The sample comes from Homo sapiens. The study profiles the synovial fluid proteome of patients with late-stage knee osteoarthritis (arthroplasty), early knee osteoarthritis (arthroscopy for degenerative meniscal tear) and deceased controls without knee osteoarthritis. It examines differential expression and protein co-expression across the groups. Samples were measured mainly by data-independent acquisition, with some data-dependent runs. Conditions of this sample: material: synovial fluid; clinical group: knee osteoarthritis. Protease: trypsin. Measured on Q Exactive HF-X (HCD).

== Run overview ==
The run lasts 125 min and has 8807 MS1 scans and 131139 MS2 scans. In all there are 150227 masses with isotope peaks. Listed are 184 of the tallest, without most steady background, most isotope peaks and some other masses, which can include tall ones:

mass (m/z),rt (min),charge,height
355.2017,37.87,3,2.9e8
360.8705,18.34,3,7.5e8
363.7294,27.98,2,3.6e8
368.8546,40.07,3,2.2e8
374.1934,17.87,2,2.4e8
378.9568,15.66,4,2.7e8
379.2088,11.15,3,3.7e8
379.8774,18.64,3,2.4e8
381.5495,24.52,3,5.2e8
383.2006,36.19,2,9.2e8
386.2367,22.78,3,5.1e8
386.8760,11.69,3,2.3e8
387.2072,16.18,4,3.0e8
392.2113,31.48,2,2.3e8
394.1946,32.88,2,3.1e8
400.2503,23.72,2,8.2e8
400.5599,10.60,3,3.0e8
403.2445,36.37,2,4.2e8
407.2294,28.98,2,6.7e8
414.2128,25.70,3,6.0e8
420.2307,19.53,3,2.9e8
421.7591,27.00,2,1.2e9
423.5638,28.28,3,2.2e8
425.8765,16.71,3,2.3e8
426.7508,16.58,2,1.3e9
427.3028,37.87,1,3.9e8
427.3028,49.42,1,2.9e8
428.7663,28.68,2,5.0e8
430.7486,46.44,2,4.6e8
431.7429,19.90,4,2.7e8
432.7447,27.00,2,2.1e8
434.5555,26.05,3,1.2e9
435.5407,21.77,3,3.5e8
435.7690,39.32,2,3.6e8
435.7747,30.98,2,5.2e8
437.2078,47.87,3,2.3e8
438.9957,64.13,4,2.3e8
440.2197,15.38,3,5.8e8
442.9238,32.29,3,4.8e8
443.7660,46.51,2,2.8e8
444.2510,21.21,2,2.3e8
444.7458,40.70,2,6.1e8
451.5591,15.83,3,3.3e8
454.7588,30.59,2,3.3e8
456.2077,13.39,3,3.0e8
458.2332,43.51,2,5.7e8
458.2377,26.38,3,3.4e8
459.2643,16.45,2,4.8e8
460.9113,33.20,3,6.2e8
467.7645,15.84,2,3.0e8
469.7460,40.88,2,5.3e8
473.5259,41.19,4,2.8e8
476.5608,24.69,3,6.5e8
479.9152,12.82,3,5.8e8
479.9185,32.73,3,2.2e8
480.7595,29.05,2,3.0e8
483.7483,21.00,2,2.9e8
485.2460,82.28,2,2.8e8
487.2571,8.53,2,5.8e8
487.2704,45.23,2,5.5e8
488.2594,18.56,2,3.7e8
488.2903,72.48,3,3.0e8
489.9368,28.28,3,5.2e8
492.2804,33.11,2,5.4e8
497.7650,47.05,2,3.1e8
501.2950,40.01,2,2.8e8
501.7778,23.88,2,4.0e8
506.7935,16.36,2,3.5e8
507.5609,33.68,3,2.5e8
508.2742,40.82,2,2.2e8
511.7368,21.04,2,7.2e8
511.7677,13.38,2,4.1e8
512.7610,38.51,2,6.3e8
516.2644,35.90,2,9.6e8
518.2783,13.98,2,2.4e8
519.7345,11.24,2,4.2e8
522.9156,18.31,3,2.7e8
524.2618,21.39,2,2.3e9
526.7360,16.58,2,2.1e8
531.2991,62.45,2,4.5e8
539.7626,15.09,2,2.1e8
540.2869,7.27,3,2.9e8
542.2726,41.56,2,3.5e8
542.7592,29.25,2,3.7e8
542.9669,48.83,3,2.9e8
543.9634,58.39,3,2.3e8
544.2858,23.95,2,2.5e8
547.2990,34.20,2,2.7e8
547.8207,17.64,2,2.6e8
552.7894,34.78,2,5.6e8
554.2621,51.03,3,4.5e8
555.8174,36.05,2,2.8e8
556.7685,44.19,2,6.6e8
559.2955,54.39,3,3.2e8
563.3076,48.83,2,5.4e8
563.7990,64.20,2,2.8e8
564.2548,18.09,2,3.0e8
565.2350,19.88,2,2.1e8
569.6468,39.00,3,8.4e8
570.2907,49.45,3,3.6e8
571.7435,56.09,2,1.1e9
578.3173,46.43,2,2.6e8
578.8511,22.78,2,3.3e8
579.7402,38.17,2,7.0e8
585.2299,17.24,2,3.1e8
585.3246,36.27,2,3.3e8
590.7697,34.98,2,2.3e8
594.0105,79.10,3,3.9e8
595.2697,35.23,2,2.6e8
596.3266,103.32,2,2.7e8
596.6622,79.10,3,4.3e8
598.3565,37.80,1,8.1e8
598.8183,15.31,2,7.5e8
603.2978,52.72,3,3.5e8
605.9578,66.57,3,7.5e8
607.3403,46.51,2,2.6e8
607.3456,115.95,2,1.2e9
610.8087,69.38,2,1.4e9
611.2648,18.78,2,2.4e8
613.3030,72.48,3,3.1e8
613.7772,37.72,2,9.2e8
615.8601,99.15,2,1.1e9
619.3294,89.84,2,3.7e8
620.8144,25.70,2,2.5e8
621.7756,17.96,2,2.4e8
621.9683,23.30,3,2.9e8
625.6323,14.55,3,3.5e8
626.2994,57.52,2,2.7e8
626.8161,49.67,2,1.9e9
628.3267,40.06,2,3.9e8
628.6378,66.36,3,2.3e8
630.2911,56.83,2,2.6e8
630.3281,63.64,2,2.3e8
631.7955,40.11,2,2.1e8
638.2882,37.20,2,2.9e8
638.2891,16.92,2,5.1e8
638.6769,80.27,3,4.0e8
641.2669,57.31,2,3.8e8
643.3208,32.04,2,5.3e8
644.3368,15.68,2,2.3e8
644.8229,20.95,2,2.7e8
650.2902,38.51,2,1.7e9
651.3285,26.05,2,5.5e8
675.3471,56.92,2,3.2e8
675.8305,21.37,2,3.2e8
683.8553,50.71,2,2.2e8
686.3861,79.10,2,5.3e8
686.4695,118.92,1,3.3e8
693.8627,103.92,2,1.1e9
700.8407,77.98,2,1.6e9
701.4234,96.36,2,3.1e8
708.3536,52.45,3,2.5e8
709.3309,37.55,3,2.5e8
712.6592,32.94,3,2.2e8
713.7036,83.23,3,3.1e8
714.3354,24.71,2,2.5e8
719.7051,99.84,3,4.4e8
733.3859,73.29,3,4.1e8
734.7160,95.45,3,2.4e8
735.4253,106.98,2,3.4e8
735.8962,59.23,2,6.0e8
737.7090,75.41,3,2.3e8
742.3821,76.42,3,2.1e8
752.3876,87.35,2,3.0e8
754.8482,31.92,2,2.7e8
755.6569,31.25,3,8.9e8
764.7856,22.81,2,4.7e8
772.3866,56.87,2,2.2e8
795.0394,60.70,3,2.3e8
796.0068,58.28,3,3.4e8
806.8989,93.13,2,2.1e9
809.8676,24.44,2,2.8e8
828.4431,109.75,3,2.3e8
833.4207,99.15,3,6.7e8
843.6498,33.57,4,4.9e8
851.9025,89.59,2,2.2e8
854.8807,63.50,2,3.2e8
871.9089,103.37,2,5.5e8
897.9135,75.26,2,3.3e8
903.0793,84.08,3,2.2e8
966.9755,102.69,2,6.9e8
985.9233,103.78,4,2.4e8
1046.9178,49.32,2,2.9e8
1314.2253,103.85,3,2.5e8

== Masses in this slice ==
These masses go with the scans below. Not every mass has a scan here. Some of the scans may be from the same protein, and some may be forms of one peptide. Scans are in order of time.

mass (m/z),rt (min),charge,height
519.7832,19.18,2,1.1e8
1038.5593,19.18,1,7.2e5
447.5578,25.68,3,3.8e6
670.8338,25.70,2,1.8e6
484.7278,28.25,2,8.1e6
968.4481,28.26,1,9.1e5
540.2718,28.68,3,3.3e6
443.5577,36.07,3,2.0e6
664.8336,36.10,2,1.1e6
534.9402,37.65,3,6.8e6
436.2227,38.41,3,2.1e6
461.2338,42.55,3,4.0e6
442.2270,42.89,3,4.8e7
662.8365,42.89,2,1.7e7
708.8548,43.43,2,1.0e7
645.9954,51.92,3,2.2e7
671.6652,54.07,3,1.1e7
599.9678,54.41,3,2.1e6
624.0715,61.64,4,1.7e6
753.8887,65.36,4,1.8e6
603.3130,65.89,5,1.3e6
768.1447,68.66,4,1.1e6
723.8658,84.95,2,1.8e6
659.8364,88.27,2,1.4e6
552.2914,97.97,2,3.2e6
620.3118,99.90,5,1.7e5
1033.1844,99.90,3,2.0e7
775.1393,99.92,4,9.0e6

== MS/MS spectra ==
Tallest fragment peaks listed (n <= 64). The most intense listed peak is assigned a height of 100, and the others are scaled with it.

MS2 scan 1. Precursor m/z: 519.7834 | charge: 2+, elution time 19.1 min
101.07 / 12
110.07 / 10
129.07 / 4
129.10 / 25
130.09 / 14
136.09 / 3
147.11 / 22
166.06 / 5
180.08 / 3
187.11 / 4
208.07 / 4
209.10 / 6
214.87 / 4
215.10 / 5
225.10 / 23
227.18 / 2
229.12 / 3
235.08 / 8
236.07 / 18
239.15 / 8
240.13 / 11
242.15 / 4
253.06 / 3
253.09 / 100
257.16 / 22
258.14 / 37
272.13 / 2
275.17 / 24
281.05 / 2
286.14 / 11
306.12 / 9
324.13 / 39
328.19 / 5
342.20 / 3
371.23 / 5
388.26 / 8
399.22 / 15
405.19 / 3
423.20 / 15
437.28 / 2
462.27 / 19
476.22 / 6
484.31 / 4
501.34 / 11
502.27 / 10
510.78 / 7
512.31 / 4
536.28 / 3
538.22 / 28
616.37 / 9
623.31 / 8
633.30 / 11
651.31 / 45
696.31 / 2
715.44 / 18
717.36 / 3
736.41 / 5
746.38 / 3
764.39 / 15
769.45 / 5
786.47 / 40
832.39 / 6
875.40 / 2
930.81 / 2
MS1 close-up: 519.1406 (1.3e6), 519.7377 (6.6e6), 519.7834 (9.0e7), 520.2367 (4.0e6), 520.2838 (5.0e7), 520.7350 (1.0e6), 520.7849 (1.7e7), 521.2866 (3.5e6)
Explained peaks: 147.11 -> y1, 275.17 -> y2, 388.26 -> y3, 501.34 -> y4, 715.44 -> y6, 786.47 -> y7, 462.27 -> y8++, 253.09 -> b2, 324.13 -> b3, 423.20 -> b4, 538.22 -> b5, 651.31 -> b6, 764.39 -> b7, 129.10 -> y1-H2O, 130.09 -> y1-NH3, 257.16 -> y2-H2O, 258.14 -> y2-NH3, 371.23 -> y3-NH3, 484.31 -> y4-NH3, 769.45 -> y7-NH3, 235.08 -> b2-H2O, 306.12 -> b3-H2O, 405.19 -> b4-H2O, 633.30 -> b6-H2O, 746.38 -> b7-H2O, 225.10 -> a2, 623.31 -> a6, 510.78 -> p-H2O++, 187.11 -> VD-CO internal, 209.10 -> HA internal, 215.10 -> VD internal, 227.18 -> LI internal, 229.12 -> DL internal, 242.15 -> IQ internal, 286.14 -> AVD internal, 328.19 -> VDL internal, 342.20 -> DLI internal, 399.22 -> AVDL internal, 101.07 -> imm. Q, 110.07 -> imm. H
Candidates, best first:
* DHAVDLIQK (confidence 99%)

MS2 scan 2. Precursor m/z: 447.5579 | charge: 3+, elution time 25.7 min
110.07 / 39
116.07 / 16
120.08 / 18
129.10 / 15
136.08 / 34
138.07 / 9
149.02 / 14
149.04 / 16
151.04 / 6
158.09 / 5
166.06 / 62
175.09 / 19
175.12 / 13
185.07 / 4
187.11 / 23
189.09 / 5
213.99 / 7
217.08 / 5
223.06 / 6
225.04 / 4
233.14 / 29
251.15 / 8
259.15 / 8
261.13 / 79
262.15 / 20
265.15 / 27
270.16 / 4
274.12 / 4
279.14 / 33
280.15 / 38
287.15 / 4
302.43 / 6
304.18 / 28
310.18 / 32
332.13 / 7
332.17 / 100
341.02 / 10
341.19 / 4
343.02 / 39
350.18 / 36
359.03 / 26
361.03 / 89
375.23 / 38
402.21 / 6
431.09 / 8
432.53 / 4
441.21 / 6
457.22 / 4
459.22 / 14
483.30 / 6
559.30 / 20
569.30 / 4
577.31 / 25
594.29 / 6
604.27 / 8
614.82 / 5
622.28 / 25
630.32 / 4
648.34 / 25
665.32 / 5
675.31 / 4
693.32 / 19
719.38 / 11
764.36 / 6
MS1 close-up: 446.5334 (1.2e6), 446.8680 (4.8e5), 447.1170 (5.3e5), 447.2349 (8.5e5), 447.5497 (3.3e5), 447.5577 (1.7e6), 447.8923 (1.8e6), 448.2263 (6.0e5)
Explained peaks: 175.12 -> y1, 262.15 -> y2, 375.23 -> y3, 577.31 -> y4, 648.34 -> y5, 719.38 -> y6, 459.22 -> b5, 622.28 -> b6, 693.32 -> b7, 764.36 -> b8, 158.09 -> y1-NH3, 559.30 -> y4-H2O, 280.15 -> y4-H2O++, 441.21 -> b5-H2O, 604.27 -> b6-H2O, 675.31 -> b7-H2O, 594.29 -> a6, 665.32 -> a7, 136.08 -> imm. Y
Candidates, best first:
* KADGSYAAW(ox)LSR (confidence 90%)

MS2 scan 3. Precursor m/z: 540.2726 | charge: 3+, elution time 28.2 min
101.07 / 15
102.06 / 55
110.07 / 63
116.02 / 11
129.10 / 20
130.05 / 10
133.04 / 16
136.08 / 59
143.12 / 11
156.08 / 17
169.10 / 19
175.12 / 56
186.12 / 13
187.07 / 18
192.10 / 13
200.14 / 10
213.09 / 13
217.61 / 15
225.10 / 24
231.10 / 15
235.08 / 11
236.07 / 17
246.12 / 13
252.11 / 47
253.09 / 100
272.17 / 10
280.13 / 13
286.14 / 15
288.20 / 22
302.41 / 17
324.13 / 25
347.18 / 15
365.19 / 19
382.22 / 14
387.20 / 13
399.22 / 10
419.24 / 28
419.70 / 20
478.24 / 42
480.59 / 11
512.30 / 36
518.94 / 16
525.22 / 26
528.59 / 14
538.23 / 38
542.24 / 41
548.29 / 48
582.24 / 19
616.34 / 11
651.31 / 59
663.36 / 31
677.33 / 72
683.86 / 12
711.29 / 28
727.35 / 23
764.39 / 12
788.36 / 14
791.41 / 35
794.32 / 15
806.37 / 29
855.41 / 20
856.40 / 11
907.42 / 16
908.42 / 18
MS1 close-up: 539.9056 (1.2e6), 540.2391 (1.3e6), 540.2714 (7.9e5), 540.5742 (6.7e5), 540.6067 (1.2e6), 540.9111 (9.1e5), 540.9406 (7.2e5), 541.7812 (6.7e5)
Relative to scan 1, this peptide measures about 580.24 Da heavier. Recurring here: scan 1's b2, b3, b5, b6 and b7. Moved by the same mass: that scan's y1 to 727.35 (y5 here), y2 to 855.41 (y6 here).
Explained peaks: 175.12 -> y1, 542.24 -> y4, 727.35 -> y5, 855.41 -> y6, 683.86 -> y11++, 253.09 -> b2, 324.13 -> b3, 538.23 -> b5, 651.31 -> b6, 764.39 -> b7, 478.24 -> y4-CH4SO, 663.36 -> y5-CH4SO, 791.41 -> y6-CH4SO, 419.70 -> y6-NH3++, 235.08 -> b2-H2O, 225.10 -> a2, 518.94 -> p-CH4SO+++, 286.14 -> AVD internal, 399.22 -> AVDL internal, 101.07 -> imm. Q, 110.07 -> imm. H, 136.08 -> imm. Y
Candidates, best first:
* DHAVDLIQK(cam)GYM(ox)R (confidence 75%)

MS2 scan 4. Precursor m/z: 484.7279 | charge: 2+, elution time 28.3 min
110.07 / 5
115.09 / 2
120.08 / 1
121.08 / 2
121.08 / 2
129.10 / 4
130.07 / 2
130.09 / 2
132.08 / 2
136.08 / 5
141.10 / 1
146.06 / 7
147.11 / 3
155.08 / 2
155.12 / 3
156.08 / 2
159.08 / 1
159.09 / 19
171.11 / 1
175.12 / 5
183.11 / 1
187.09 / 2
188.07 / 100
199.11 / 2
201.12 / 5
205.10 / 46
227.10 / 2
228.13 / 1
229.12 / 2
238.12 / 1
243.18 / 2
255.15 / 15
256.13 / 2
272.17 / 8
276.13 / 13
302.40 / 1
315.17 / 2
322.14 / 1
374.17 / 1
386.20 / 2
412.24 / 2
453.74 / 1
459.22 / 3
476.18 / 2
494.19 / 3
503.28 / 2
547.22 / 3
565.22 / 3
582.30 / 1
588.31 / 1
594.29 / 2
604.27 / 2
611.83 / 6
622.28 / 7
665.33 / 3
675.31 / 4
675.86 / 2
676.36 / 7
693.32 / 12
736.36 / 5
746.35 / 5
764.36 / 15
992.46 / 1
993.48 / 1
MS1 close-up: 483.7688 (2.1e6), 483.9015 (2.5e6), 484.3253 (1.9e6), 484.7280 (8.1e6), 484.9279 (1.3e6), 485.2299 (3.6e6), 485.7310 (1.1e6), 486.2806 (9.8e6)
Relative to scan 2, this peptide measures about 372.21 Da lighter. The peaks in common include that scan's b5, b6, b7 and b8. Shifted by that mass: that scan's y4 to 205.10 (y1 here), y5 to 276.13 (y2 here).
Explained peaks: 205.10 -> y1, 276.13 -> y2, 315.17 -> b3, 459.22 -> b5, 622.28 -> b6, 693.32 -> b7, 764.36 -> b8, 187.09 -> y1-H2O, 183.11 -> b2-NH3, 604.27 -> b6-H2O, 675.31 -> b7-H2O, 746.35 -> b8-H2O, 374.17 -> b8-NH3++, 594.29 -> a6, 665.33 -> a7, 736.36 -> a8, 322.14 -> SYA internal, 136.08 -> imm. Y, 159.09 -> imm. W
Candidates, best first:
* KADGSYAAW (confidence 99%)

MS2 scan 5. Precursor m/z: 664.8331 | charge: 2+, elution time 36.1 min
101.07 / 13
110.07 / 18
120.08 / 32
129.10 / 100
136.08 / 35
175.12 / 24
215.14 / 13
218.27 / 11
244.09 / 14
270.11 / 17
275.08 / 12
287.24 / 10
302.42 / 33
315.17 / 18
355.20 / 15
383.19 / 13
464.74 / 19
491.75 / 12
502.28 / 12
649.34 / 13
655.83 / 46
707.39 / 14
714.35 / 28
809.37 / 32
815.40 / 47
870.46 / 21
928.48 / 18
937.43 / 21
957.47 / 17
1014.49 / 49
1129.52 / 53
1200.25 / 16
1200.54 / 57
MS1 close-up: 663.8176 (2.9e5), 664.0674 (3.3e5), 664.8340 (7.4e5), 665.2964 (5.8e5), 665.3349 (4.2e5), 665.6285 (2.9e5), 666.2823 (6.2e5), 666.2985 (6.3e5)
Explained peaks: 175.12 -> y1, 707.39 -> y6, 870.46 -> y7, 957.47 -> y8, 1014.49 -> y9, 1129.52 -> y10, 1200.54 -> y11, 315.17 -> b3, 655.83 -> p-H2O++, 244.09 -> ADG internal, 136.08 -> imm. Y
Candidates, best first:
* KADGSYAAW(kyn)LSR (confidence 85%)

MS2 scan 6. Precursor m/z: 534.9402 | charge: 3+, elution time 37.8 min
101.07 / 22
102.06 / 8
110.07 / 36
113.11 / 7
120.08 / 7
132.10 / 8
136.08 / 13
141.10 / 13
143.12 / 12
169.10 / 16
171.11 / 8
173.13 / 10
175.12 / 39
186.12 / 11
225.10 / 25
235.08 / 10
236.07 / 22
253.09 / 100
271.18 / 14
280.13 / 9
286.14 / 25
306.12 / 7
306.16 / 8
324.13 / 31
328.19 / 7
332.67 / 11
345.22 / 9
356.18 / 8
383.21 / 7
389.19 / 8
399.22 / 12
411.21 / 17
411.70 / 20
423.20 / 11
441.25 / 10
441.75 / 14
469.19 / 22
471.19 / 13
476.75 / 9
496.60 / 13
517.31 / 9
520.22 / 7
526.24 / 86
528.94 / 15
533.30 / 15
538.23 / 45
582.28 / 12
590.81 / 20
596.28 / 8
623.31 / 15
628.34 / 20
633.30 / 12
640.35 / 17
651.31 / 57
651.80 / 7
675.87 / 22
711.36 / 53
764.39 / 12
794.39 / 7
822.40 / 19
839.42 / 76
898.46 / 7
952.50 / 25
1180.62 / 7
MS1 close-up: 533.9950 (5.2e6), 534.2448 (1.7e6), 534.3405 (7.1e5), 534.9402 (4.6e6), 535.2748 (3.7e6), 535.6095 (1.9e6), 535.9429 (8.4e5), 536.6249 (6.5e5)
Compared with scan 1, the neutral mass is about 564.25 Da heavier. The peaks in common include scan 1's b2, b3, b4, b5, b6 and b7. Moved by the same mass: scan 1's y1 to 711.36 (y5 here), y2 to 839.42 (y6 here), y3 to 952.50 (y7 here).
Explained peaks: 175.12 -> y1, 306.16 -> y2, 526.24 -> y4, 711.36 -> y5, 356.18 -> y5++, 839.42 -> y6, 952.50 -> y7, 476.75 -> y7++, 533.30 -> y8++, 1180.62 -> y9, 590.81 -> y9++, 640.35 -> y10++, 675.87 -> y11++, 496.60 -> y12+++, 253.09 -> b2, 324.13 -> b3, 423.20 -> b4, 538.23 -> b5, 651.31 -> b6, 764.39 -> b7, 822.40 -> y6-NH3, 411.70 -> y6-NH3++, 235.08 -> b2-H2O, 306.12 -> b3-H2O, 520.22 -> b5-H2O, 633.30 -> b6-H2O, 225.10 -> a2, 623.31 -> a6, 528.94 -> p-H2O+++, 143.12 -> AV-CO internal, 171.11 -> AV internal, 286.14 -> AVD internal, 328.19 -> VDL internal, 399.22 -> AVDL internal, 101.07 -> imm. Q, 110.07 -> imm. H, 136.08 -> imm. Y
Candidates, best first:
* DHAVDLIQK(cam)GYMR (confidence 75%)

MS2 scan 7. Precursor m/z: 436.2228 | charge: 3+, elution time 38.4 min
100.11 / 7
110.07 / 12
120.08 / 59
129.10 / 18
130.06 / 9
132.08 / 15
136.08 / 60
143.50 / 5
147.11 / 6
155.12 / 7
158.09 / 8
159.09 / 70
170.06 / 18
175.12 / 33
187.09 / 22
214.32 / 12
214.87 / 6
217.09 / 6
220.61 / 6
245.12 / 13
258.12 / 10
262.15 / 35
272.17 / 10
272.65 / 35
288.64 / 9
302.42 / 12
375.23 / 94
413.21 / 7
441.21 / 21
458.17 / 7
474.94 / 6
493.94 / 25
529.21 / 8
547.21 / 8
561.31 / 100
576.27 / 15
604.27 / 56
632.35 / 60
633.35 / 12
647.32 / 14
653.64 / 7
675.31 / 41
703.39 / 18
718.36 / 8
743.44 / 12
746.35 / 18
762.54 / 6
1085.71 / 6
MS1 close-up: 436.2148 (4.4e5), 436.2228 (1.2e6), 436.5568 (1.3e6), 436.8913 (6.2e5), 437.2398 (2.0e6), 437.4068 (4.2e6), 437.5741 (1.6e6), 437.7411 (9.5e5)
Against scan 2, this peptide measures about 34.01 Da lighter. The peaks in common include scan 2's y1, y2 and y3.
Explained peaks: 175.12 -> y1, 262.15 -> y2, 375.23 -> y3, 561.31 -> y4, 632.35 -> y5, 703.39 -> y6, 441.21 -> b5, 604.27 -> b6, 675.31 -> b7, 746.35 -> b8, 158.09 -> y1-NH3, 245.12 -> y2-NH3, 272.65 -> y4-NH3++, 413.21 -> a5, 576.27 -> a6, 647.32 -> a7, 718.36 -> a8, 258.12 -> AW internal, 136.08 -> imm. Y, 159.09 -> imm. W
Candidates, best first:
* KAD(-h2o)GSYAAWLSR (confidence 50%)
* KADGS(-h2o)YAAWLSR (confidence 35%)

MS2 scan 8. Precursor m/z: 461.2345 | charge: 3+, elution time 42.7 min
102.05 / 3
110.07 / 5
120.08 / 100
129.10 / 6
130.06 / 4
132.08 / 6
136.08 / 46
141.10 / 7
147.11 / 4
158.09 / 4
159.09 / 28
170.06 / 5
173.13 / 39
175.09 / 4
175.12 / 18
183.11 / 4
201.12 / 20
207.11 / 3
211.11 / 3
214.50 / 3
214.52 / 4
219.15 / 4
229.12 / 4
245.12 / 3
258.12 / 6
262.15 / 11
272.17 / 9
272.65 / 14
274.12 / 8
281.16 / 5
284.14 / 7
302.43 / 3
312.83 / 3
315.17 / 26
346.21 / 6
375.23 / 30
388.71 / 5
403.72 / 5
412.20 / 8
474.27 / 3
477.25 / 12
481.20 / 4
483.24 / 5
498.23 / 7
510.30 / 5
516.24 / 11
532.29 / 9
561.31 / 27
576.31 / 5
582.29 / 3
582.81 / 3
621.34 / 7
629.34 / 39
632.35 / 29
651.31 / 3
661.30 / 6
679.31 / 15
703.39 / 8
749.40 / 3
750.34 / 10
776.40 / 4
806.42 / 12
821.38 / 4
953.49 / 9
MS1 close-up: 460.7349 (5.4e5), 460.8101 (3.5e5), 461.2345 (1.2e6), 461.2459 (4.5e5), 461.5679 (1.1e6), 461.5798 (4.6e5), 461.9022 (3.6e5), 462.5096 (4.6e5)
Relative to scan 2, the neutral mass is about 41.03 Da heavier. Recurring here: that scan's y1, y2 and y3.
Explained peaks: 175.12 -> y1, 262.15 -> y2, 375.23 -> y3, 561.31 -> y4, 281.16 -> y4++, 632.35 -> y5, 703.39 -> y6, 953.49 -> y8, 477.25 -> y8++, 516.24 -> b5, 679.31 -> b6, 750.34 -> b7, 821.38 -> b8, 158.09 -> y1-NH3, 245.12 -> y2-NH3, 272.65 -> y4-NH3++, 183.11 -> b2-NH3, 498.23 -> b5-H2O, 661.30 -> b6-H2O, 651.31 -> a6, 173.13 -> LS-CO internal, 201.12 -> LS internal, 258.12 -> AW internal, 136.08 -> imm. Y, 159.09 -> imm. W
Candidates, best first:
* KAD(cam)GSYAAWLSR (confidence 50%)
* K(cam)ADGSYAAWLSR (confidence 15%)

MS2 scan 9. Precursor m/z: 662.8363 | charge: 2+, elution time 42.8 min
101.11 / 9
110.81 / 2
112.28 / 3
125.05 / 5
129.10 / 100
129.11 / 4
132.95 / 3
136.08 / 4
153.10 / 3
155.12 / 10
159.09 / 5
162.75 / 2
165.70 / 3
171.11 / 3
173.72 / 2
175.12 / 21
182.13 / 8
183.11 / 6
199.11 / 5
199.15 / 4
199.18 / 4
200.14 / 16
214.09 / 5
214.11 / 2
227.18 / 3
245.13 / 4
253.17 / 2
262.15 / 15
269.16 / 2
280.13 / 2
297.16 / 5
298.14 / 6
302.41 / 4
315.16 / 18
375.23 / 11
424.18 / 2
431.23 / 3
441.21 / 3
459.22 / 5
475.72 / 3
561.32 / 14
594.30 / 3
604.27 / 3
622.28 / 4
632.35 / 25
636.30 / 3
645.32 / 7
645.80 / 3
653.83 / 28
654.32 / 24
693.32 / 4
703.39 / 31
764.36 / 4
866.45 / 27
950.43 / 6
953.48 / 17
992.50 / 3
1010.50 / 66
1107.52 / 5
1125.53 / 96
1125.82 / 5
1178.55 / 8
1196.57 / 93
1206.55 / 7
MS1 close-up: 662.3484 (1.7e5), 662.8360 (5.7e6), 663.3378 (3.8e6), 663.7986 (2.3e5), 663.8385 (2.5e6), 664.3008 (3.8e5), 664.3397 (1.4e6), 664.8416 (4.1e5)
Against scan 5, the neutral mass is about 3.99 Da lighter. Recurring here: scan 5's b3 and y1. Moved by the same mass: that scan's y6 to 703.39, y7 to 866.45, y8 to 953.48, y9 to 1010.50, y10 to 1125.53.
Explained peaks: 175.12 -> y1, 262.15 -> y2, 375.23 -> y3, 561.32 -> y4, 632.35 -> y5, 703.39 -> y6, 866.45 -> y7, 953.48 -> y8, 1010.50 -> y9, 1125.53 -> y10, 1196.57 -> y11, 200.14 -> b2, 315.16 -> b3, 459.22 -> b5, 622.28 -> b6, 693.32 -> b7, 764.36 -> b8, 950.43 -> b9, 475.72 -> b9++, 245.13 -> y2-NH3, 992.50 -> y9-H2O, 1107.52 -> y10-H2O, 1178.55 -> y11-H2O, 182.13 -> b2-H2O, 183.11 -> b2-NH3, 297.16 -> b3-H2O, 298.14 -> b3-NH3, 441.21 -> b5-H2O, 604.27 -> b6-H2O, 101.11 -> a1, 653.83 -> p-H2O++, 654.32 -> p-NH3++, 129.11 -> imm. R, 136.08 -> imm. Y, 159.09 -> imm. W
Candidates, best first:
* KADGSYAAWLSR (confidence 99%)

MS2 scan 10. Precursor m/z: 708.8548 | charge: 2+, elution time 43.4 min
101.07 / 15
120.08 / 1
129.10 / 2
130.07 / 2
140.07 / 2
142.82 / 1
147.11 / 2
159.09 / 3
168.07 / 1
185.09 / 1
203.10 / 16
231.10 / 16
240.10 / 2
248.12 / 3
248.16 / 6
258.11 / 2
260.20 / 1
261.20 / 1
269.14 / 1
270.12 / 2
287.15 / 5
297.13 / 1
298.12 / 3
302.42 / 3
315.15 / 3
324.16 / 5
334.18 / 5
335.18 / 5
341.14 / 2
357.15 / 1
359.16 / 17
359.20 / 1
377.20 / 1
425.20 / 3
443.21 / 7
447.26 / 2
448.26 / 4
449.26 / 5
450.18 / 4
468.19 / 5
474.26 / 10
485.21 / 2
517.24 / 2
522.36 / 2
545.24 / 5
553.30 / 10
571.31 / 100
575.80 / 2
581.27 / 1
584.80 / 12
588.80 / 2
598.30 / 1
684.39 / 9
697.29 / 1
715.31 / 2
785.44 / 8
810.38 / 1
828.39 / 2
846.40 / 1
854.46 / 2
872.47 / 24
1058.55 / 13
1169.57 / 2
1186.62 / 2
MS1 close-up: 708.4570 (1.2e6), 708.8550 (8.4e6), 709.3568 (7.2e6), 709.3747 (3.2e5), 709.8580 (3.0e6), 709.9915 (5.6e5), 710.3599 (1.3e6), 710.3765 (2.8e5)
Explained peaks: 147.11 -> y1, 248.16 -> y2, 377.20 -> y3, 474.26 -> y4, 571.31 -> y5, 684.39 -> y6, 785.44 -> y7, 872.47 -> y8, 1058.55 -> y9, 1186.62 -> y10, 231.10 -> b2, 359.16 -> b3, 545.24 -> b4, 846.40 -> b7, 129.10 -> y1-H2O, 553.30 -> y5-H2O, 854.46 -> y8-H2O, 1169.57 -> y10-NH3, 584.80 -> y10-H2O++, 341.14 -> b3-H2O, 715.31 -> b6-H2O, 828.39 -> b7-H2O, 203.10 -> a2, 517.24 -> a4, 240.10 -> EQ-H2O internal, 258.11 -> EQ internal, 287.15 -> QW-CO internal, 315.15 -> QW internal, 324.16 -> PPE internal, 425.20 -> PPET internal, 101.07 -> imm. Q, 159.09 -> imm. W
Candidates, best first:
* TEQWSTLPPETK (confidence 99%)

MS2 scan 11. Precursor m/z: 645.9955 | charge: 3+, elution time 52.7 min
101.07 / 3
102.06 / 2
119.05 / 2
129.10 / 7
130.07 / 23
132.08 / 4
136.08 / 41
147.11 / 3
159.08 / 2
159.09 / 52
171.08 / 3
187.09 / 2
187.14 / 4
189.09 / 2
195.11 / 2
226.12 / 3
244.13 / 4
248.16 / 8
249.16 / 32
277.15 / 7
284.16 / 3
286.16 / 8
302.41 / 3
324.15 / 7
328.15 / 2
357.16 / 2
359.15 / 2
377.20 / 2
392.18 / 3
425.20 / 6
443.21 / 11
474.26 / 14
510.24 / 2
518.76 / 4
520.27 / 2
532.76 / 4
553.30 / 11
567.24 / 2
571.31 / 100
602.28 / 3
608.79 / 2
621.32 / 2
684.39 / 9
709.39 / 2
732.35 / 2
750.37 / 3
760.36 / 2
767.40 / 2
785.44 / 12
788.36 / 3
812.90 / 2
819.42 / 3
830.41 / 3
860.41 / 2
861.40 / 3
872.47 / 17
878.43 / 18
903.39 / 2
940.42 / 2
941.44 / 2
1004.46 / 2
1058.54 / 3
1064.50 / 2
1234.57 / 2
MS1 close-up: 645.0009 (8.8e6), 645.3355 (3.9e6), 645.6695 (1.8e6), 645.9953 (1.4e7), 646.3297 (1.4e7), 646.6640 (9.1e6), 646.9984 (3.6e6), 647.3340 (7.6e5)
Relative to scan 10, this peptide measures about 519.27 Da heavier. Shared peaks include scan 10's y2, y3, y4, y5, y6, y7, y8 and y9. Moved by the same mass: that scan's b2 to 750.37 (b6 here), b3 to 878.43 (b7 here), b4 to 1064.50 (b8 here).
Explained peaks: 147.11 -> y1, 248.16 -> y2, 377.20 -> y3, 474.26 -> y4, 571.31 -> y5, 286.16 -> y5++, 684.39 -> y6, 785.44 -> y7, 872.47 -> y8, 1058.54 -> y9, 830.41 -> y14++, 277.15 -> b2, 392.18 -> b3, 520.27 -> b4, 621.32 -> b5, 750.37 -> b6, 878.43 -> b7, 1064.50 -> b8, 532.76 -> b8++, 129.10 -> y1-H2O, 553.30 -> y5-H2O, 732.35 -> b6-H2O, 860.41 -> b7-H2O, 861.40 -> b7-NH3, 1234.57 -> b10-H2O, 249.16 -> a2, 171.08 -> ST-H2O internal, 189.09 -> ST internal, 195.11 -> PP internal, 244.13 -> DK internal, 324.15 -> PPE internal, 328.15 -> PET internal, 425.20 -> PPET internal, 101.07 -> imm. Q, 102.06 -> imm. E, 136.08 -> imm. Y, 159.09 -> imm. W
Candidates, best first:
* YLDKTEQWSTLPPETK (confidence 99%)

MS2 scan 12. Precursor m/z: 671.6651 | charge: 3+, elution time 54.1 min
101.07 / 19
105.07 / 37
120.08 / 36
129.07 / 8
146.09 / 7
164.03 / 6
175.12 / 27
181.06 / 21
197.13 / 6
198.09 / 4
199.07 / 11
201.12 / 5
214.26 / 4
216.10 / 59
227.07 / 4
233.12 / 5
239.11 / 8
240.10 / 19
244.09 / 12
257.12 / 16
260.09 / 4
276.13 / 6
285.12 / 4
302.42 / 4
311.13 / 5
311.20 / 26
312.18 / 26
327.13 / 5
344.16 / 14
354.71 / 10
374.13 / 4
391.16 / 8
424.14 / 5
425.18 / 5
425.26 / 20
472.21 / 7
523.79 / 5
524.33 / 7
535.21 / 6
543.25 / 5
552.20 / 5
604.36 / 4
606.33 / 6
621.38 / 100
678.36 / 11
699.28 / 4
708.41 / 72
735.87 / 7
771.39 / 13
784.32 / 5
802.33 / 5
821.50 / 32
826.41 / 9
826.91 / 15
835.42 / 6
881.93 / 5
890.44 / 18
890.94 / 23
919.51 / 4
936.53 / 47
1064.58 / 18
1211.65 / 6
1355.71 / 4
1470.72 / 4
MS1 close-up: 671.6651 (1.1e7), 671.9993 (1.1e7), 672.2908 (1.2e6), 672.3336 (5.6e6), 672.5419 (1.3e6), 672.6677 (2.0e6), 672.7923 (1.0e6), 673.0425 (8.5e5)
Explained peaks: 175.12 -> y1, 312.18 -> y2, 425.26 -> y3, 524.33 -> y4, 621.38 -> y5, 311.20 -> y5++, 708.41 -> y6, 354.71 -> y6++, 821.50 -> y7, 936.53 -> y8, 1064.58 -> y9, 1211.65 -> y10, 606.33 -> y10++, 1355.71 -> y12, 678.36 -> y12++, 1470.72 -> y13, 735.87 -> y13++, 771.39 -> y14++, 835.42 -> y15++, 216.10 -> b2, 344.16 -> b3, 472.21 -> b4, 802.33 -> b8, 604.36 -> y5-NH3, 919.51 -> y8-NH3, 523.79 -> y9-H2O++, 826.41 -> y15-H2O++, 826.91 -> y15-NH3++, 890.44 -> y16-H2O++, 890.94 -> y16-NH3++, 198.09 -> b2-H2O, 199.07 -> b2-NH3, 327.13 -> b3-NH3, 784.32 -> b8-H2O, 197.13 -> PV internal, 201.12 -> LS internal, 244.09 -> QD internal, 257.12 -> QQ internal, 260.09 -> DGS internal, 276.13 -> FQ internal, 391.16 -> FQD internal, 101.07 -> imm. Q, 120.08 -> imm. F
Candidates, best first:
* SQQQADGSFQDLSPVIHR (confidence 99%)

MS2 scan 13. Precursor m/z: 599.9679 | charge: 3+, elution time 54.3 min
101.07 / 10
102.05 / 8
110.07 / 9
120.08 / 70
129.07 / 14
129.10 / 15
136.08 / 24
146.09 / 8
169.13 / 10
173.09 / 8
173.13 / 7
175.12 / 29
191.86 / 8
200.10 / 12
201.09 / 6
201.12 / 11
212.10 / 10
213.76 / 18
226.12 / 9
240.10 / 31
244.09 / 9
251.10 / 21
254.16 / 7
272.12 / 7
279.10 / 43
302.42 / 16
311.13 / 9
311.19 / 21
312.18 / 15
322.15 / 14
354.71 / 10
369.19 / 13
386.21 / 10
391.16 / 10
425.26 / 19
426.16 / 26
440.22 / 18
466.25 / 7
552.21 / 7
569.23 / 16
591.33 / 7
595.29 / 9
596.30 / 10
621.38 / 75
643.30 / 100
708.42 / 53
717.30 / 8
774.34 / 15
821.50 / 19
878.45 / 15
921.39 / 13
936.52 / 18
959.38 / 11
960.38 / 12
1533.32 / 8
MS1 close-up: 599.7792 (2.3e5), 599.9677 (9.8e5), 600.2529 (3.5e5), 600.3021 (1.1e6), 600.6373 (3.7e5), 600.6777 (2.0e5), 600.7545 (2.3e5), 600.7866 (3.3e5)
Relative to scan 12, the neutral mass is about 215.09 Da lighter. Shared peaks include that scan's y2, y3, y5, y5++, y6, y6++, y7 and y8.
Explained peaks: 175.12 -> y1, 312.18 -> y2, 425.26 -> y3, 621.38 -> y5, 311.19 -> y5++, 708.42 -> y6, 354.71 -> y6++, 821.50 -> y7, 936.52 -> y8, 240.10 -> b2-NH3, 311.13 -> b3-NH3, 426.16 -> b4-NH3, 569.23 -> b6-H2O, 959.38 -> b9-H2O, 101.07 -> a1, 173.13 -> LS-CO internal, 200.10 -> QA internal, 201.12 -> LS internal, 244.09 -> QD internal, 391.16 -> FQD internal, 110.07 -> imm. H, 120.08 -> imm. F, 960.38 -> b9-H2O 13C
Candidates, best first:
* QQADGSFQDLSPVIHR (confidence 90%)

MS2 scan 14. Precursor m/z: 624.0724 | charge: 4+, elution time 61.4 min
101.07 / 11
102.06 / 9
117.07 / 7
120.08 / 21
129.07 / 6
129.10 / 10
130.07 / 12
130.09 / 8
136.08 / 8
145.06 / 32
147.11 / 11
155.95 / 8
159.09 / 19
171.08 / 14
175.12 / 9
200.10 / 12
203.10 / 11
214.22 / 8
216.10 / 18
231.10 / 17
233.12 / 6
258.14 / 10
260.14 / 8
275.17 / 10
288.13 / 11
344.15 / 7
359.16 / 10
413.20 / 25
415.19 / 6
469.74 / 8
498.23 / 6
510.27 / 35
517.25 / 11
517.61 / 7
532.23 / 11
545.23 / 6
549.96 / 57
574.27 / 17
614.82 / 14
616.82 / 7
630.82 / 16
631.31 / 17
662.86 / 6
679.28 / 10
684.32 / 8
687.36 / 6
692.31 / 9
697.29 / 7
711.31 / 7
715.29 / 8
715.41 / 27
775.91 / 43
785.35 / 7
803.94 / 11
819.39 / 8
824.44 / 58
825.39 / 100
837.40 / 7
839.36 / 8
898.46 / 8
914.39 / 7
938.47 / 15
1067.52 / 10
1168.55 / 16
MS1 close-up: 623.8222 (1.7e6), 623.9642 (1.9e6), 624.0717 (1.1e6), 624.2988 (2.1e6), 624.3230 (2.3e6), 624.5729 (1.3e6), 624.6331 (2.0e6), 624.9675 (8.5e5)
Explained peaks: 147.11 -> y1, 275.17 -> y2, 662.86 -> y11++, 775.91 -> y13++, 517.61 -> y13+++, 824.44 -> y14++, 549.96 -> y14+++, 231.10 -> b2, 359.16 -> b3, 545.23 -> b4, 129.10 -> y1-H2O, 130.09 -> y1-NH3, 258.14 -> y2-NH3, 203.10 -> a2, 101.07 -> imm. Q, 102.06 -> imm. E, 159.09 -> imm. W
Candidates, best first:
* TEQWSTLPPETK(cam)DHAVDLIQK (confidence 20%)
* TEQWSTLPPETKDH(cam)AVDLIQK (confidence 15%)

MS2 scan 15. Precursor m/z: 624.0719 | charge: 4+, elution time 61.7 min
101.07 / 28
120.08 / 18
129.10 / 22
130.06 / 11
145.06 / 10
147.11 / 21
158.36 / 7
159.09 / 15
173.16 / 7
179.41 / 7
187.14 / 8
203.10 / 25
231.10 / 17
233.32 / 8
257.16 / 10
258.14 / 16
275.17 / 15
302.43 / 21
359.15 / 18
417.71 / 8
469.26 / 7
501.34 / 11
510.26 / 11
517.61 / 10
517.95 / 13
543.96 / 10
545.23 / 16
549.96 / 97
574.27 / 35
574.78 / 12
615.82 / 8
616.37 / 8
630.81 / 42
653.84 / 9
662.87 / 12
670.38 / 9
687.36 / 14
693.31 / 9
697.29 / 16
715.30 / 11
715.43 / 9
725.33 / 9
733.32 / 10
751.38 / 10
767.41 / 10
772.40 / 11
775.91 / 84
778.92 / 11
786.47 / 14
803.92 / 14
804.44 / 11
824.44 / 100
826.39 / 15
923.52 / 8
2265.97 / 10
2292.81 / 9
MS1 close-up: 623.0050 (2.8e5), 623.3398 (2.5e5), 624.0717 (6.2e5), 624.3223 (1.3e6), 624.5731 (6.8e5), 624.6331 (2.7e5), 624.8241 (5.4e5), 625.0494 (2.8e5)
Against scan 10, the neutral mass is about 1076.56 Da heavier. The peaks in common include that scan's b2, b3, b4 and y1.
Explained peaks: 147.11 -> y1, 275.17 -> y2, 501.34 -> y4, 616.37 -> y5, 715.43 -> y6, 786.47 -> y7, 923.52 -> y8, 662.87 -> y11++, 775.91 -> y13++, 517.61 -> y13+++, 824.44 -> y14++, 549.96 -> y14+++, 231.10 -> b2, 359.15 -> b3, 545.23 -> b4, 733.32 -> b6, 129.10 -> y1-H2O, 257.16 -> y2-H2O, 258.14 -> y2-NH3, 767.41 -> y13-NH3++, 715.30 -> b6-H2O, 203.10 -> a2, 101.07 -> imm. Q, 159.09 -> imm. W, 517.95 -> y13+++ 13C
Candidates, best first:
* TEQWSTLPPETK(cam)DHAVDLIQK (confidence 60%)
* TEQWSTLPPETKDH(cam)AVDLIQK (confidence 5%)
* TEQWSTLPPETKD(cam)HAVDLIQK (confidence 5%)

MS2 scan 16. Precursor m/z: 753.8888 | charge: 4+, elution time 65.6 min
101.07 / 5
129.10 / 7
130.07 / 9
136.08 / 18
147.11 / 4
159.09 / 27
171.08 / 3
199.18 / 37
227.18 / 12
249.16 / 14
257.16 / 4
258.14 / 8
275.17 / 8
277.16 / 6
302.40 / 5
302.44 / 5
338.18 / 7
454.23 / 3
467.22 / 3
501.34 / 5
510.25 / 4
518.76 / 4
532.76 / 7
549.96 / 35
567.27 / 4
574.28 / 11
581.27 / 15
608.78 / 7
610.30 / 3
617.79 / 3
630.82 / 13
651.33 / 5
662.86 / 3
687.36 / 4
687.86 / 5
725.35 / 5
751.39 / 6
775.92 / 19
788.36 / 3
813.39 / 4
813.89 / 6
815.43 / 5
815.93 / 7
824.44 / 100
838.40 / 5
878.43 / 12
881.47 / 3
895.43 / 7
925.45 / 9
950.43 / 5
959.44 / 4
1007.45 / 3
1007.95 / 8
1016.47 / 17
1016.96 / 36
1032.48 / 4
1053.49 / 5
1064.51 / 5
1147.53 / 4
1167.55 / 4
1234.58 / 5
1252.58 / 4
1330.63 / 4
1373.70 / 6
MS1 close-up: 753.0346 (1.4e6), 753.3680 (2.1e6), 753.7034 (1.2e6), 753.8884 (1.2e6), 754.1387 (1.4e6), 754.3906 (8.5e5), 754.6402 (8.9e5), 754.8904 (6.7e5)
Explained peaks: 147.11 -> y1, 275.17 -> y2, 501.34 -> y4, 662.86 -> y11++, 775.92 -> y13++, 824.44 -> y14++, 549.96 -> y14+++, 277.16 -> b2, 878.43 -> b7, 1064.51 -> b8, 532.76 -> b8++, 1252.58 -> b10, 895.43 -> b15++, 129.10 -> y1-H2O, 257.16 -> y2-H2O, 258.14 -> y2-NH3, 815.43 -> y14-H2O++, 815.93 -> y14-NH3++, 567.27 -> b9-H2O++, 1234.58 -> b10-H2O, 617.79 -> b10-H2O++, 249.16 -> a2, 199.18 -> LI-CO internal, 227.18 -> LI internal, 725.35 -> PPETK(cam)D internal, 101.07 -> imm. Q, 136.08 -> imm. Y, 159.09 -> imm. W
Candidates, best first:
* YLDKTEQWSTLPPETK(cam)DHAVDLIQK (confidence 20%)
* YLDKTEQWSTLPPETKDH(cam)AVDLIQK (confidence 15%)

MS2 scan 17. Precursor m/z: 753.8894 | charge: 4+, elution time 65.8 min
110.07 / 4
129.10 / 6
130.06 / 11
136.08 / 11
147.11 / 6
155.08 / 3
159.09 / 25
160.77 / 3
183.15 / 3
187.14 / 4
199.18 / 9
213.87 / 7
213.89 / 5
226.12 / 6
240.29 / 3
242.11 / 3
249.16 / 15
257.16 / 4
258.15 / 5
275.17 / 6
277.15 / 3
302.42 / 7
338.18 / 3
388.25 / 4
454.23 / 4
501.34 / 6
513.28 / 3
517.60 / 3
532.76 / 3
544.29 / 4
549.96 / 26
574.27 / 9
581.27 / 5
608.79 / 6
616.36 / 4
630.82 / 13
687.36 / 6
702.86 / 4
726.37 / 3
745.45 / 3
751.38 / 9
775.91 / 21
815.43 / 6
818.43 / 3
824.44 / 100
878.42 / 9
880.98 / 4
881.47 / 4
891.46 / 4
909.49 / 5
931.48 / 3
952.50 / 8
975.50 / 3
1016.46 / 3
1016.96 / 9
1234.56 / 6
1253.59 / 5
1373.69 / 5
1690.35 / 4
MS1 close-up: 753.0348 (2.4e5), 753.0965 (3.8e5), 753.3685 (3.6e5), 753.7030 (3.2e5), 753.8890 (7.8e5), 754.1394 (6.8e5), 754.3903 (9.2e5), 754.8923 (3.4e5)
Explained peaks: 147.11 -> y1, 275.17 -> y2, 388.25 -> y3, 501.34 -> y4, 616.36 -> y5, 775.91 -> y13++, 824.44 -> y14++, 549.96 -> y14+++, 880.98 -> y15++, 277.15 -> b2, 878.42 -> b7, 532.76 -> b8++, 129.10 -> y1-H2O, 257.16 -> y2-H2O, 258.15 -> y2-NH3, 815.43 -> y14-H2O++, 1234.56 -> b10-H2O, 249.16 -> a2, 110.07 -> imm. H, 136.08 -> imm. Y, 159.09 -> imm. W
Candidates, best first:
* YLDKTEQWSTLPPETK(cam)DHAVDLIQK (confidence 20%)
* YLDKTEQWSTLPPETKDH(cam)AVDLIQK (confidence 15%)

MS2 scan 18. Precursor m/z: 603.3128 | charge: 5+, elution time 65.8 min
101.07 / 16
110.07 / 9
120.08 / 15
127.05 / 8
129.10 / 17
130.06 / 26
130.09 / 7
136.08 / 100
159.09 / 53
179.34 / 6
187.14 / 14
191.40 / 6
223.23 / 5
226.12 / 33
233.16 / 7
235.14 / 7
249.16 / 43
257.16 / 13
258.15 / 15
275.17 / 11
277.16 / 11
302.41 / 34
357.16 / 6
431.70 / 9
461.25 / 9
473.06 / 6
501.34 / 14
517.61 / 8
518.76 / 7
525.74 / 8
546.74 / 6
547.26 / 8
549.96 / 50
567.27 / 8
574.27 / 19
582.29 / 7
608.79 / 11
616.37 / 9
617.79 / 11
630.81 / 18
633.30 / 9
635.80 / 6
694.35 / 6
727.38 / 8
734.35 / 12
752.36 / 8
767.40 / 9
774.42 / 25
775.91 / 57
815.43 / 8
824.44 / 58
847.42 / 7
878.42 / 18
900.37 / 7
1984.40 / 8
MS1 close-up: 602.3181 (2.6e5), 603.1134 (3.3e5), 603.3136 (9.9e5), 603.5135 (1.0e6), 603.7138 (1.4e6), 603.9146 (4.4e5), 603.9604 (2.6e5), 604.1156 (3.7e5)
Explained peaks: 275.17 -> y2, 501.34 -> y4, 616.37 -> y5, 727.38 -> y12++, 775.91 -> y13++, 517.61 -> y13+++, 824.44 -> y14++, 549.96 -> y14+++, 277.16 -> b2, 878.42 -> b7, 129.10 -> y1-H2O, 130.09 -> y1-NH3, 257.16 -> y2-H2O, 258.15 -> y2-NH3, 767.40 -> y13-NH3++, 815.43 -> y14-H2O++, 567.27 -> b9-H2O++, 617.79 -> b10-H2O++, 249.16 -> a2, 101.07 -> imm. Q, 110.07 -> imm. H, 136.08 -> imm. Y, 159.09 -> imm. W
Candidates, best first:
* YLDKTEQWSTLPPETK(cam)DHAVDLIQK (confidence 20%)
* YLDKTEQWSTLPPETKDH(cam)AVDLIQK (confidence 15%)

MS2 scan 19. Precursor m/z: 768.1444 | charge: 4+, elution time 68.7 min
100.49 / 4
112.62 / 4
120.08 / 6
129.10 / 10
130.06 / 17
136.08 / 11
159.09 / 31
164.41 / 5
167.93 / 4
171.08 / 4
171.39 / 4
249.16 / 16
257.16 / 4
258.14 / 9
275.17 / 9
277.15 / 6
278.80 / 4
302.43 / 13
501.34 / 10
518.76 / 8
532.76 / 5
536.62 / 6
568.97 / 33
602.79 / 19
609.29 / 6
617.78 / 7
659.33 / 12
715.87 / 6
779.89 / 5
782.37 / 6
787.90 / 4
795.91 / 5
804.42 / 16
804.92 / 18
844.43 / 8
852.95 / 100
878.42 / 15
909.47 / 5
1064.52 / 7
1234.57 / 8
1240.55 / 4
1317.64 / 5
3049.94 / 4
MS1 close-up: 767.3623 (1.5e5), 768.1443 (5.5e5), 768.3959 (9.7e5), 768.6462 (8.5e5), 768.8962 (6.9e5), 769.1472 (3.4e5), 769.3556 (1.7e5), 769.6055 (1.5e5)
Explained peaks: 275.17 -> y2, 501.34 -> y4, 804.42 -> y13++, 536.62 -> y13+++, 852.95 -> y14++, 568.97 -> y14+++, 909.47 -> y15++, 277.15 -> b2, 878.42 -> b7, 1064.52 -> b8, 532.76 -> b8++, 129.10 -> y1-H2O, 257.16 -> y2-H2O, 258.14 -> y2-NH3, 795.91 -> y13-NH3++, 844.43 -> y14-NH3++, 1234.57 -> b10-H2O, 617.78 -> b10-H2O++, 249.16 -> a2, 136.08 -> imm. Y, 159.09 -> imm. W, 804.92 -> y13++ 13C
Candidates, best first:
* YLDKTEQWSTLPPETK(glut)DHAVDLIQK (confidence 35%)

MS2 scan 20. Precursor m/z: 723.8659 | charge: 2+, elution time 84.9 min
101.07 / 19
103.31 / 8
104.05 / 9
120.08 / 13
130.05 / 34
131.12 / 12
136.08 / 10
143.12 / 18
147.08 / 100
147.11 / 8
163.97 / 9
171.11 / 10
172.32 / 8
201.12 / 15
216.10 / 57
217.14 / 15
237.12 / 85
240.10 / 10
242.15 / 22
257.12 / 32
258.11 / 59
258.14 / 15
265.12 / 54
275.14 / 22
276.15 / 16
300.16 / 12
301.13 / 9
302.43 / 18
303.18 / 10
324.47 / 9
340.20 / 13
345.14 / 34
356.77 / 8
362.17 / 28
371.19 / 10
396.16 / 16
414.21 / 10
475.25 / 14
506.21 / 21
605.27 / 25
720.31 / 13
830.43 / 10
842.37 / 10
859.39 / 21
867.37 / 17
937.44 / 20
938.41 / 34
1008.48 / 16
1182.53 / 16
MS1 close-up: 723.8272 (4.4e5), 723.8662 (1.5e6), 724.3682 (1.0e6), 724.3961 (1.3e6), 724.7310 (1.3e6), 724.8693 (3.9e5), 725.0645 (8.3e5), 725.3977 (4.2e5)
Explained peaks: 147.08 -> y1, 275.14 -> y2, 362.17 -> y3, 475.25 -> y4, 242.15 -> b2, 371.19 -> b3, 859.39 -> b7, 130.05 -> y1-NH3, 257.12 -> y2-H2O, 258.11 -> y2-NH3, 345.14 -> y3-NH3, 842.37 -> b7-NH3, 414.21 -> NWL internal, 101.07 -> imm. Q
Candidates, best first:
* LQETSNWLLSQQ (confidence 99%)

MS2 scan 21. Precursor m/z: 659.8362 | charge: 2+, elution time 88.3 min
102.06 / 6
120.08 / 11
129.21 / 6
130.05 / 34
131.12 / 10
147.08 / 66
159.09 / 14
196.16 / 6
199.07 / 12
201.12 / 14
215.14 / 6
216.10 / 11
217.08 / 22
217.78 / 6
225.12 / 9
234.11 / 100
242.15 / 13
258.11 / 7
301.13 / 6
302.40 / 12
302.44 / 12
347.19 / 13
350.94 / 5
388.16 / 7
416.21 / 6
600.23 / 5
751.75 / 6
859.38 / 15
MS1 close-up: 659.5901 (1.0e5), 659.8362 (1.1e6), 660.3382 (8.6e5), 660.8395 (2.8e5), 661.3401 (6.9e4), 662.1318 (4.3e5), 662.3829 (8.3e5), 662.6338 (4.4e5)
Against scan 20, this peptide measures about 128.06 Da lighter. Shared peaks include scan 20's b2, b7 and y1. Moved by the same mass: that scan's y3 to 234.11 (y2 here), y4 to 347.19 (y3 here).
Explained peaks: 147.08 -> y1, 234.11 -> y2, 347.19 -> y3, 242.15 -> b2, 859.38 -> b7, 130.05 -> y1-NH3, 216.10 -> y2-H2O, 217.08 -> y2-NH3, 225.12 -> b2-NH3, 201.12 -> LS internal, 258.11 -> QE internal, 301.13 -> NW internal, 388.16 -> SNW internal, 102.06 -> imm. E, 159.09 -> imm. W
Candidates, best first:
* LQETSNWLLSQ (confidence 99%)

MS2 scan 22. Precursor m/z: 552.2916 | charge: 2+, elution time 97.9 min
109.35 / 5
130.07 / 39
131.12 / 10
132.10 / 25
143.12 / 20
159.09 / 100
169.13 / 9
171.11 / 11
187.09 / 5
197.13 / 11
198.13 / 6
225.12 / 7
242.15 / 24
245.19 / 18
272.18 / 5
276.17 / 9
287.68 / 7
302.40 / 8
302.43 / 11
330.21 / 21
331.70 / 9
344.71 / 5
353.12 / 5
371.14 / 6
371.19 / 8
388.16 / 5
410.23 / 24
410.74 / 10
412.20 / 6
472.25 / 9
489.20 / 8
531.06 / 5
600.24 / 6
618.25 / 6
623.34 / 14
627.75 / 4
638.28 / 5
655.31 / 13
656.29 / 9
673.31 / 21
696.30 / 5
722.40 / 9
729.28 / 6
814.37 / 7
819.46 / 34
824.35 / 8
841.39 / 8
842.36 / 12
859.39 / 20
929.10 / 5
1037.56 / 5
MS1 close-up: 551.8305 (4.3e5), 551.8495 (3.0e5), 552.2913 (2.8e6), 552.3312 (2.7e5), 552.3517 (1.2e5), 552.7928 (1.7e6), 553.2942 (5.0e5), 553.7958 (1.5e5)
Relative to scan 21, this peptide measures about 215.09 Da lighter. Recurring here: scan 21's b2 and b7. Shifted by that mass: that scan's y3 to 132.10 (y1 here).
Explained peaks: 132.10 -> y1, 245.19 -> y2, 242.15 -> b2, 371.19 -> b3, 673.31 -> b6, 859.39 -> b7, 225.12 -> b2-NH3, 655.31 -> b6-H2O, 656.29 -> b6-NH3, 841.39 -> b7-H2O, 842.36 -> b7-NH3, 388.16 -> SNW internal, 489.20 -> TSNW internal, 159.09 -> imm. W
Candidates, best first:
* LQETSNWLL (confidence 99%)

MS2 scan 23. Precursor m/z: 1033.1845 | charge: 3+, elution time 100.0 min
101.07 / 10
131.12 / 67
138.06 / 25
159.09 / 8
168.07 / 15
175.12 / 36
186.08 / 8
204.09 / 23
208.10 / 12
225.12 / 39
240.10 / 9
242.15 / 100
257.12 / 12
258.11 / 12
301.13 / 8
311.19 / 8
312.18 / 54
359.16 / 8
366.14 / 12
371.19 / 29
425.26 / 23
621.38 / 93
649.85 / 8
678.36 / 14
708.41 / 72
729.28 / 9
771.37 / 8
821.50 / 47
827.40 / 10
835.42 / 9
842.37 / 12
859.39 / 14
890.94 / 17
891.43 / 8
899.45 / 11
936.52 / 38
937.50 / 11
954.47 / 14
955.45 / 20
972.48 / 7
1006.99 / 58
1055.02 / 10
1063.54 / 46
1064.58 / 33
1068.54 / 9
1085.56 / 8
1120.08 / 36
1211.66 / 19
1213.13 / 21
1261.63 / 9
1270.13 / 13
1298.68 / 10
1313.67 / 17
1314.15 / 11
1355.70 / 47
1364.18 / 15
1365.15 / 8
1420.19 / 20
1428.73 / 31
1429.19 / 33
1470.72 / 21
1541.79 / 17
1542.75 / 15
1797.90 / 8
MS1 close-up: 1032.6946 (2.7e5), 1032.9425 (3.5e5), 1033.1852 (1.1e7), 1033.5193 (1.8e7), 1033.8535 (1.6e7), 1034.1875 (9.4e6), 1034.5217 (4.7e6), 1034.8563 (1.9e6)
Compared with scan 12, the neutral mass is about 1084.56 Da heavier. The peaks in common include that scan's y7, y8, y9, y10, y12, y12++, y13 and y15++. Shifted by that mass: scan 12's b3 to 1428.73 (b12 here).
Explained peaks: 175.12 -> y1, 312.18 -> y2, 425.26 -> y3, 621.38 -> y5, 311.19 -> y5++, 708.41 -> y6, 821.50 -> y7, 936.52 -> y8, 1064.58 -> y9, 1211.66 -> y10, 1298.68 -> y11, 649.85 -> y11++, 1355.70 -> y12, 678.36 -> y12++, 1470.72 -> y13, 835.42 -> y15++, 1797.90 -> y16, 899.45 -> y16++, 1006.99 -> y18++, 1063.54 -> y19++, 1120.08 -> y20++, 1213.13 -> y21++, 1270.13 -> y22++, 1364.18 -> y24++, 242.15 -> b2, 371.19 -> b3, 859.39 -> b7, 972.48 -> b8, 1085.56 -> b9, 1428.73 -> b12, 890.94 -> y16-NH3++, 1055.02 -> y19-NH3++, 1261.63 -> y22-NH3++, 1420.19 -> y25-NH3++, 225.12 -> b2-NH3, 842.37 -> b7-NH3, 954.47 -> b8-H2O, 955.45 -> b8-NH3, 1068.54 -> b9-NH3, 240.10 -> QE-H2O internal, 257.12 -> QQ internal, 258.11 -> QE internal, 301.13 -> NW internal, 359.16 -> QET internal, 101.07 -> imm. Q, 159.09 -> imm. W
Candidates, best first:
* LQETSNWLLSQQQADGSFQDLSPVIHR (confidence 99%)

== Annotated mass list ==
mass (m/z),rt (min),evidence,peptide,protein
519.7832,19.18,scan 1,DHAVDLIQK,C4B (or a close relative)
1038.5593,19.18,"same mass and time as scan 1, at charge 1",DHAVDLIQK,C4B (or a close relative)
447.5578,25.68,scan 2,KADGSYAAW(ox)LSR,C4B (or a close relative)
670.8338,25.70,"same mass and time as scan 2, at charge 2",KADGSYAAW(ox)LSR,C4B (or a close relative)
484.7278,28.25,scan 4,KADGSYAAW,C4B (or a close relative)
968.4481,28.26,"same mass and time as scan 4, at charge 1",KADGSYAAW,C4B (or a close relative)
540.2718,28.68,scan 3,DHAVDLIQK(cam)GYM(ox)R (uncertain),"C4B (or a close relative), if the peptide is right"
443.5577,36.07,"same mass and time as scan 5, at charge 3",KADGSYAAW(kyn)LSR,C4B (or a close relative)
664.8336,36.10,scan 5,KADGSYAAW(kyn)LSR,C4B (or a close relative)
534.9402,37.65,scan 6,DHAVDLIQK(cam)GYMR (uncertain),"C4B (or a close relative), if the peptide is right"
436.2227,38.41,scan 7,KAD(-h2o)GSYAAWLSR (site uncertain),C4B (or a close relative)
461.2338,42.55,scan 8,KAD(cam)GSYAAWLSR (uncertain),"C4B (or a close relative), if the peptide is right"
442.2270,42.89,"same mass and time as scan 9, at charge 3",KADGSYAAWLSR,C4B (or a close relative)
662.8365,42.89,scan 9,KADGSYAAWLSR,C4B (or a close relative)
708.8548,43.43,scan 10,TEQWSTLPPETK,C4B (or a close relative)
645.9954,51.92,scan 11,YLDKTEQWSTLPPETK,C4B (or a close relative)
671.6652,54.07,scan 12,SQQQADGSFQDLSPVIHR,C4B
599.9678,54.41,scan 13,QQADGSFQDLSPVIHR,C4B
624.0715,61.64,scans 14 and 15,TEQWSTLPPETK(cam)DHAVDLIQK (uncertain),"C4B (or a close relative), if the peptide is right"
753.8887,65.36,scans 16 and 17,YLDKTEQWSTLPPETK(cam)DHAVDLIQK (only a guess),"C4B (or a close relative), if the peptide is right"
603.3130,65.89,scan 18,YLDKTEQWSTLPPETK(cam)DHAVDLIQK (only a guess),"C4B (or a close relative), if the peptide is right"
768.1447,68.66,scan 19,YLDKTEQWSTLPPETK(glut)DHAVDLIQK (only a guess),"C4B (or a close relative), if the peptide is right"
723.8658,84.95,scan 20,LQETSNWLLSQQ,C4B (or a close relative)
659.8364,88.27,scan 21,LQETSNWLLSQ,C4B (or a close relative)
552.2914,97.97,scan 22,LQETSNWLL,C4B (or a close relative)
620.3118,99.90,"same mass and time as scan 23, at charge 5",LQETSNWLLSQQQADGSFQDLSPVIHR,C4B
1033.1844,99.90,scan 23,LQETSNWLLSQQQADGSFQDLSPVIHR,C4B
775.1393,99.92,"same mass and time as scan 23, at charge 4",LQETSNWLLSQQQADGSFQDLSPVIHR,C4B

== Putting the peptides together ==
- Scans 1, 2, 4, 5, 7, 9, 10, 11, 12, 13, 20, 21, 22 and 23: 11 peptides of Complement C4-B (C4B, P0C0L5). These scans cover residues 1027-1051, 1061-1072 and 1100-1126 of its 1744 residues. 8 of the peptides could also come from a close relative. Scans 3, 6, 8, 14, 15, 16, 17, 18 and 19 may belong here too.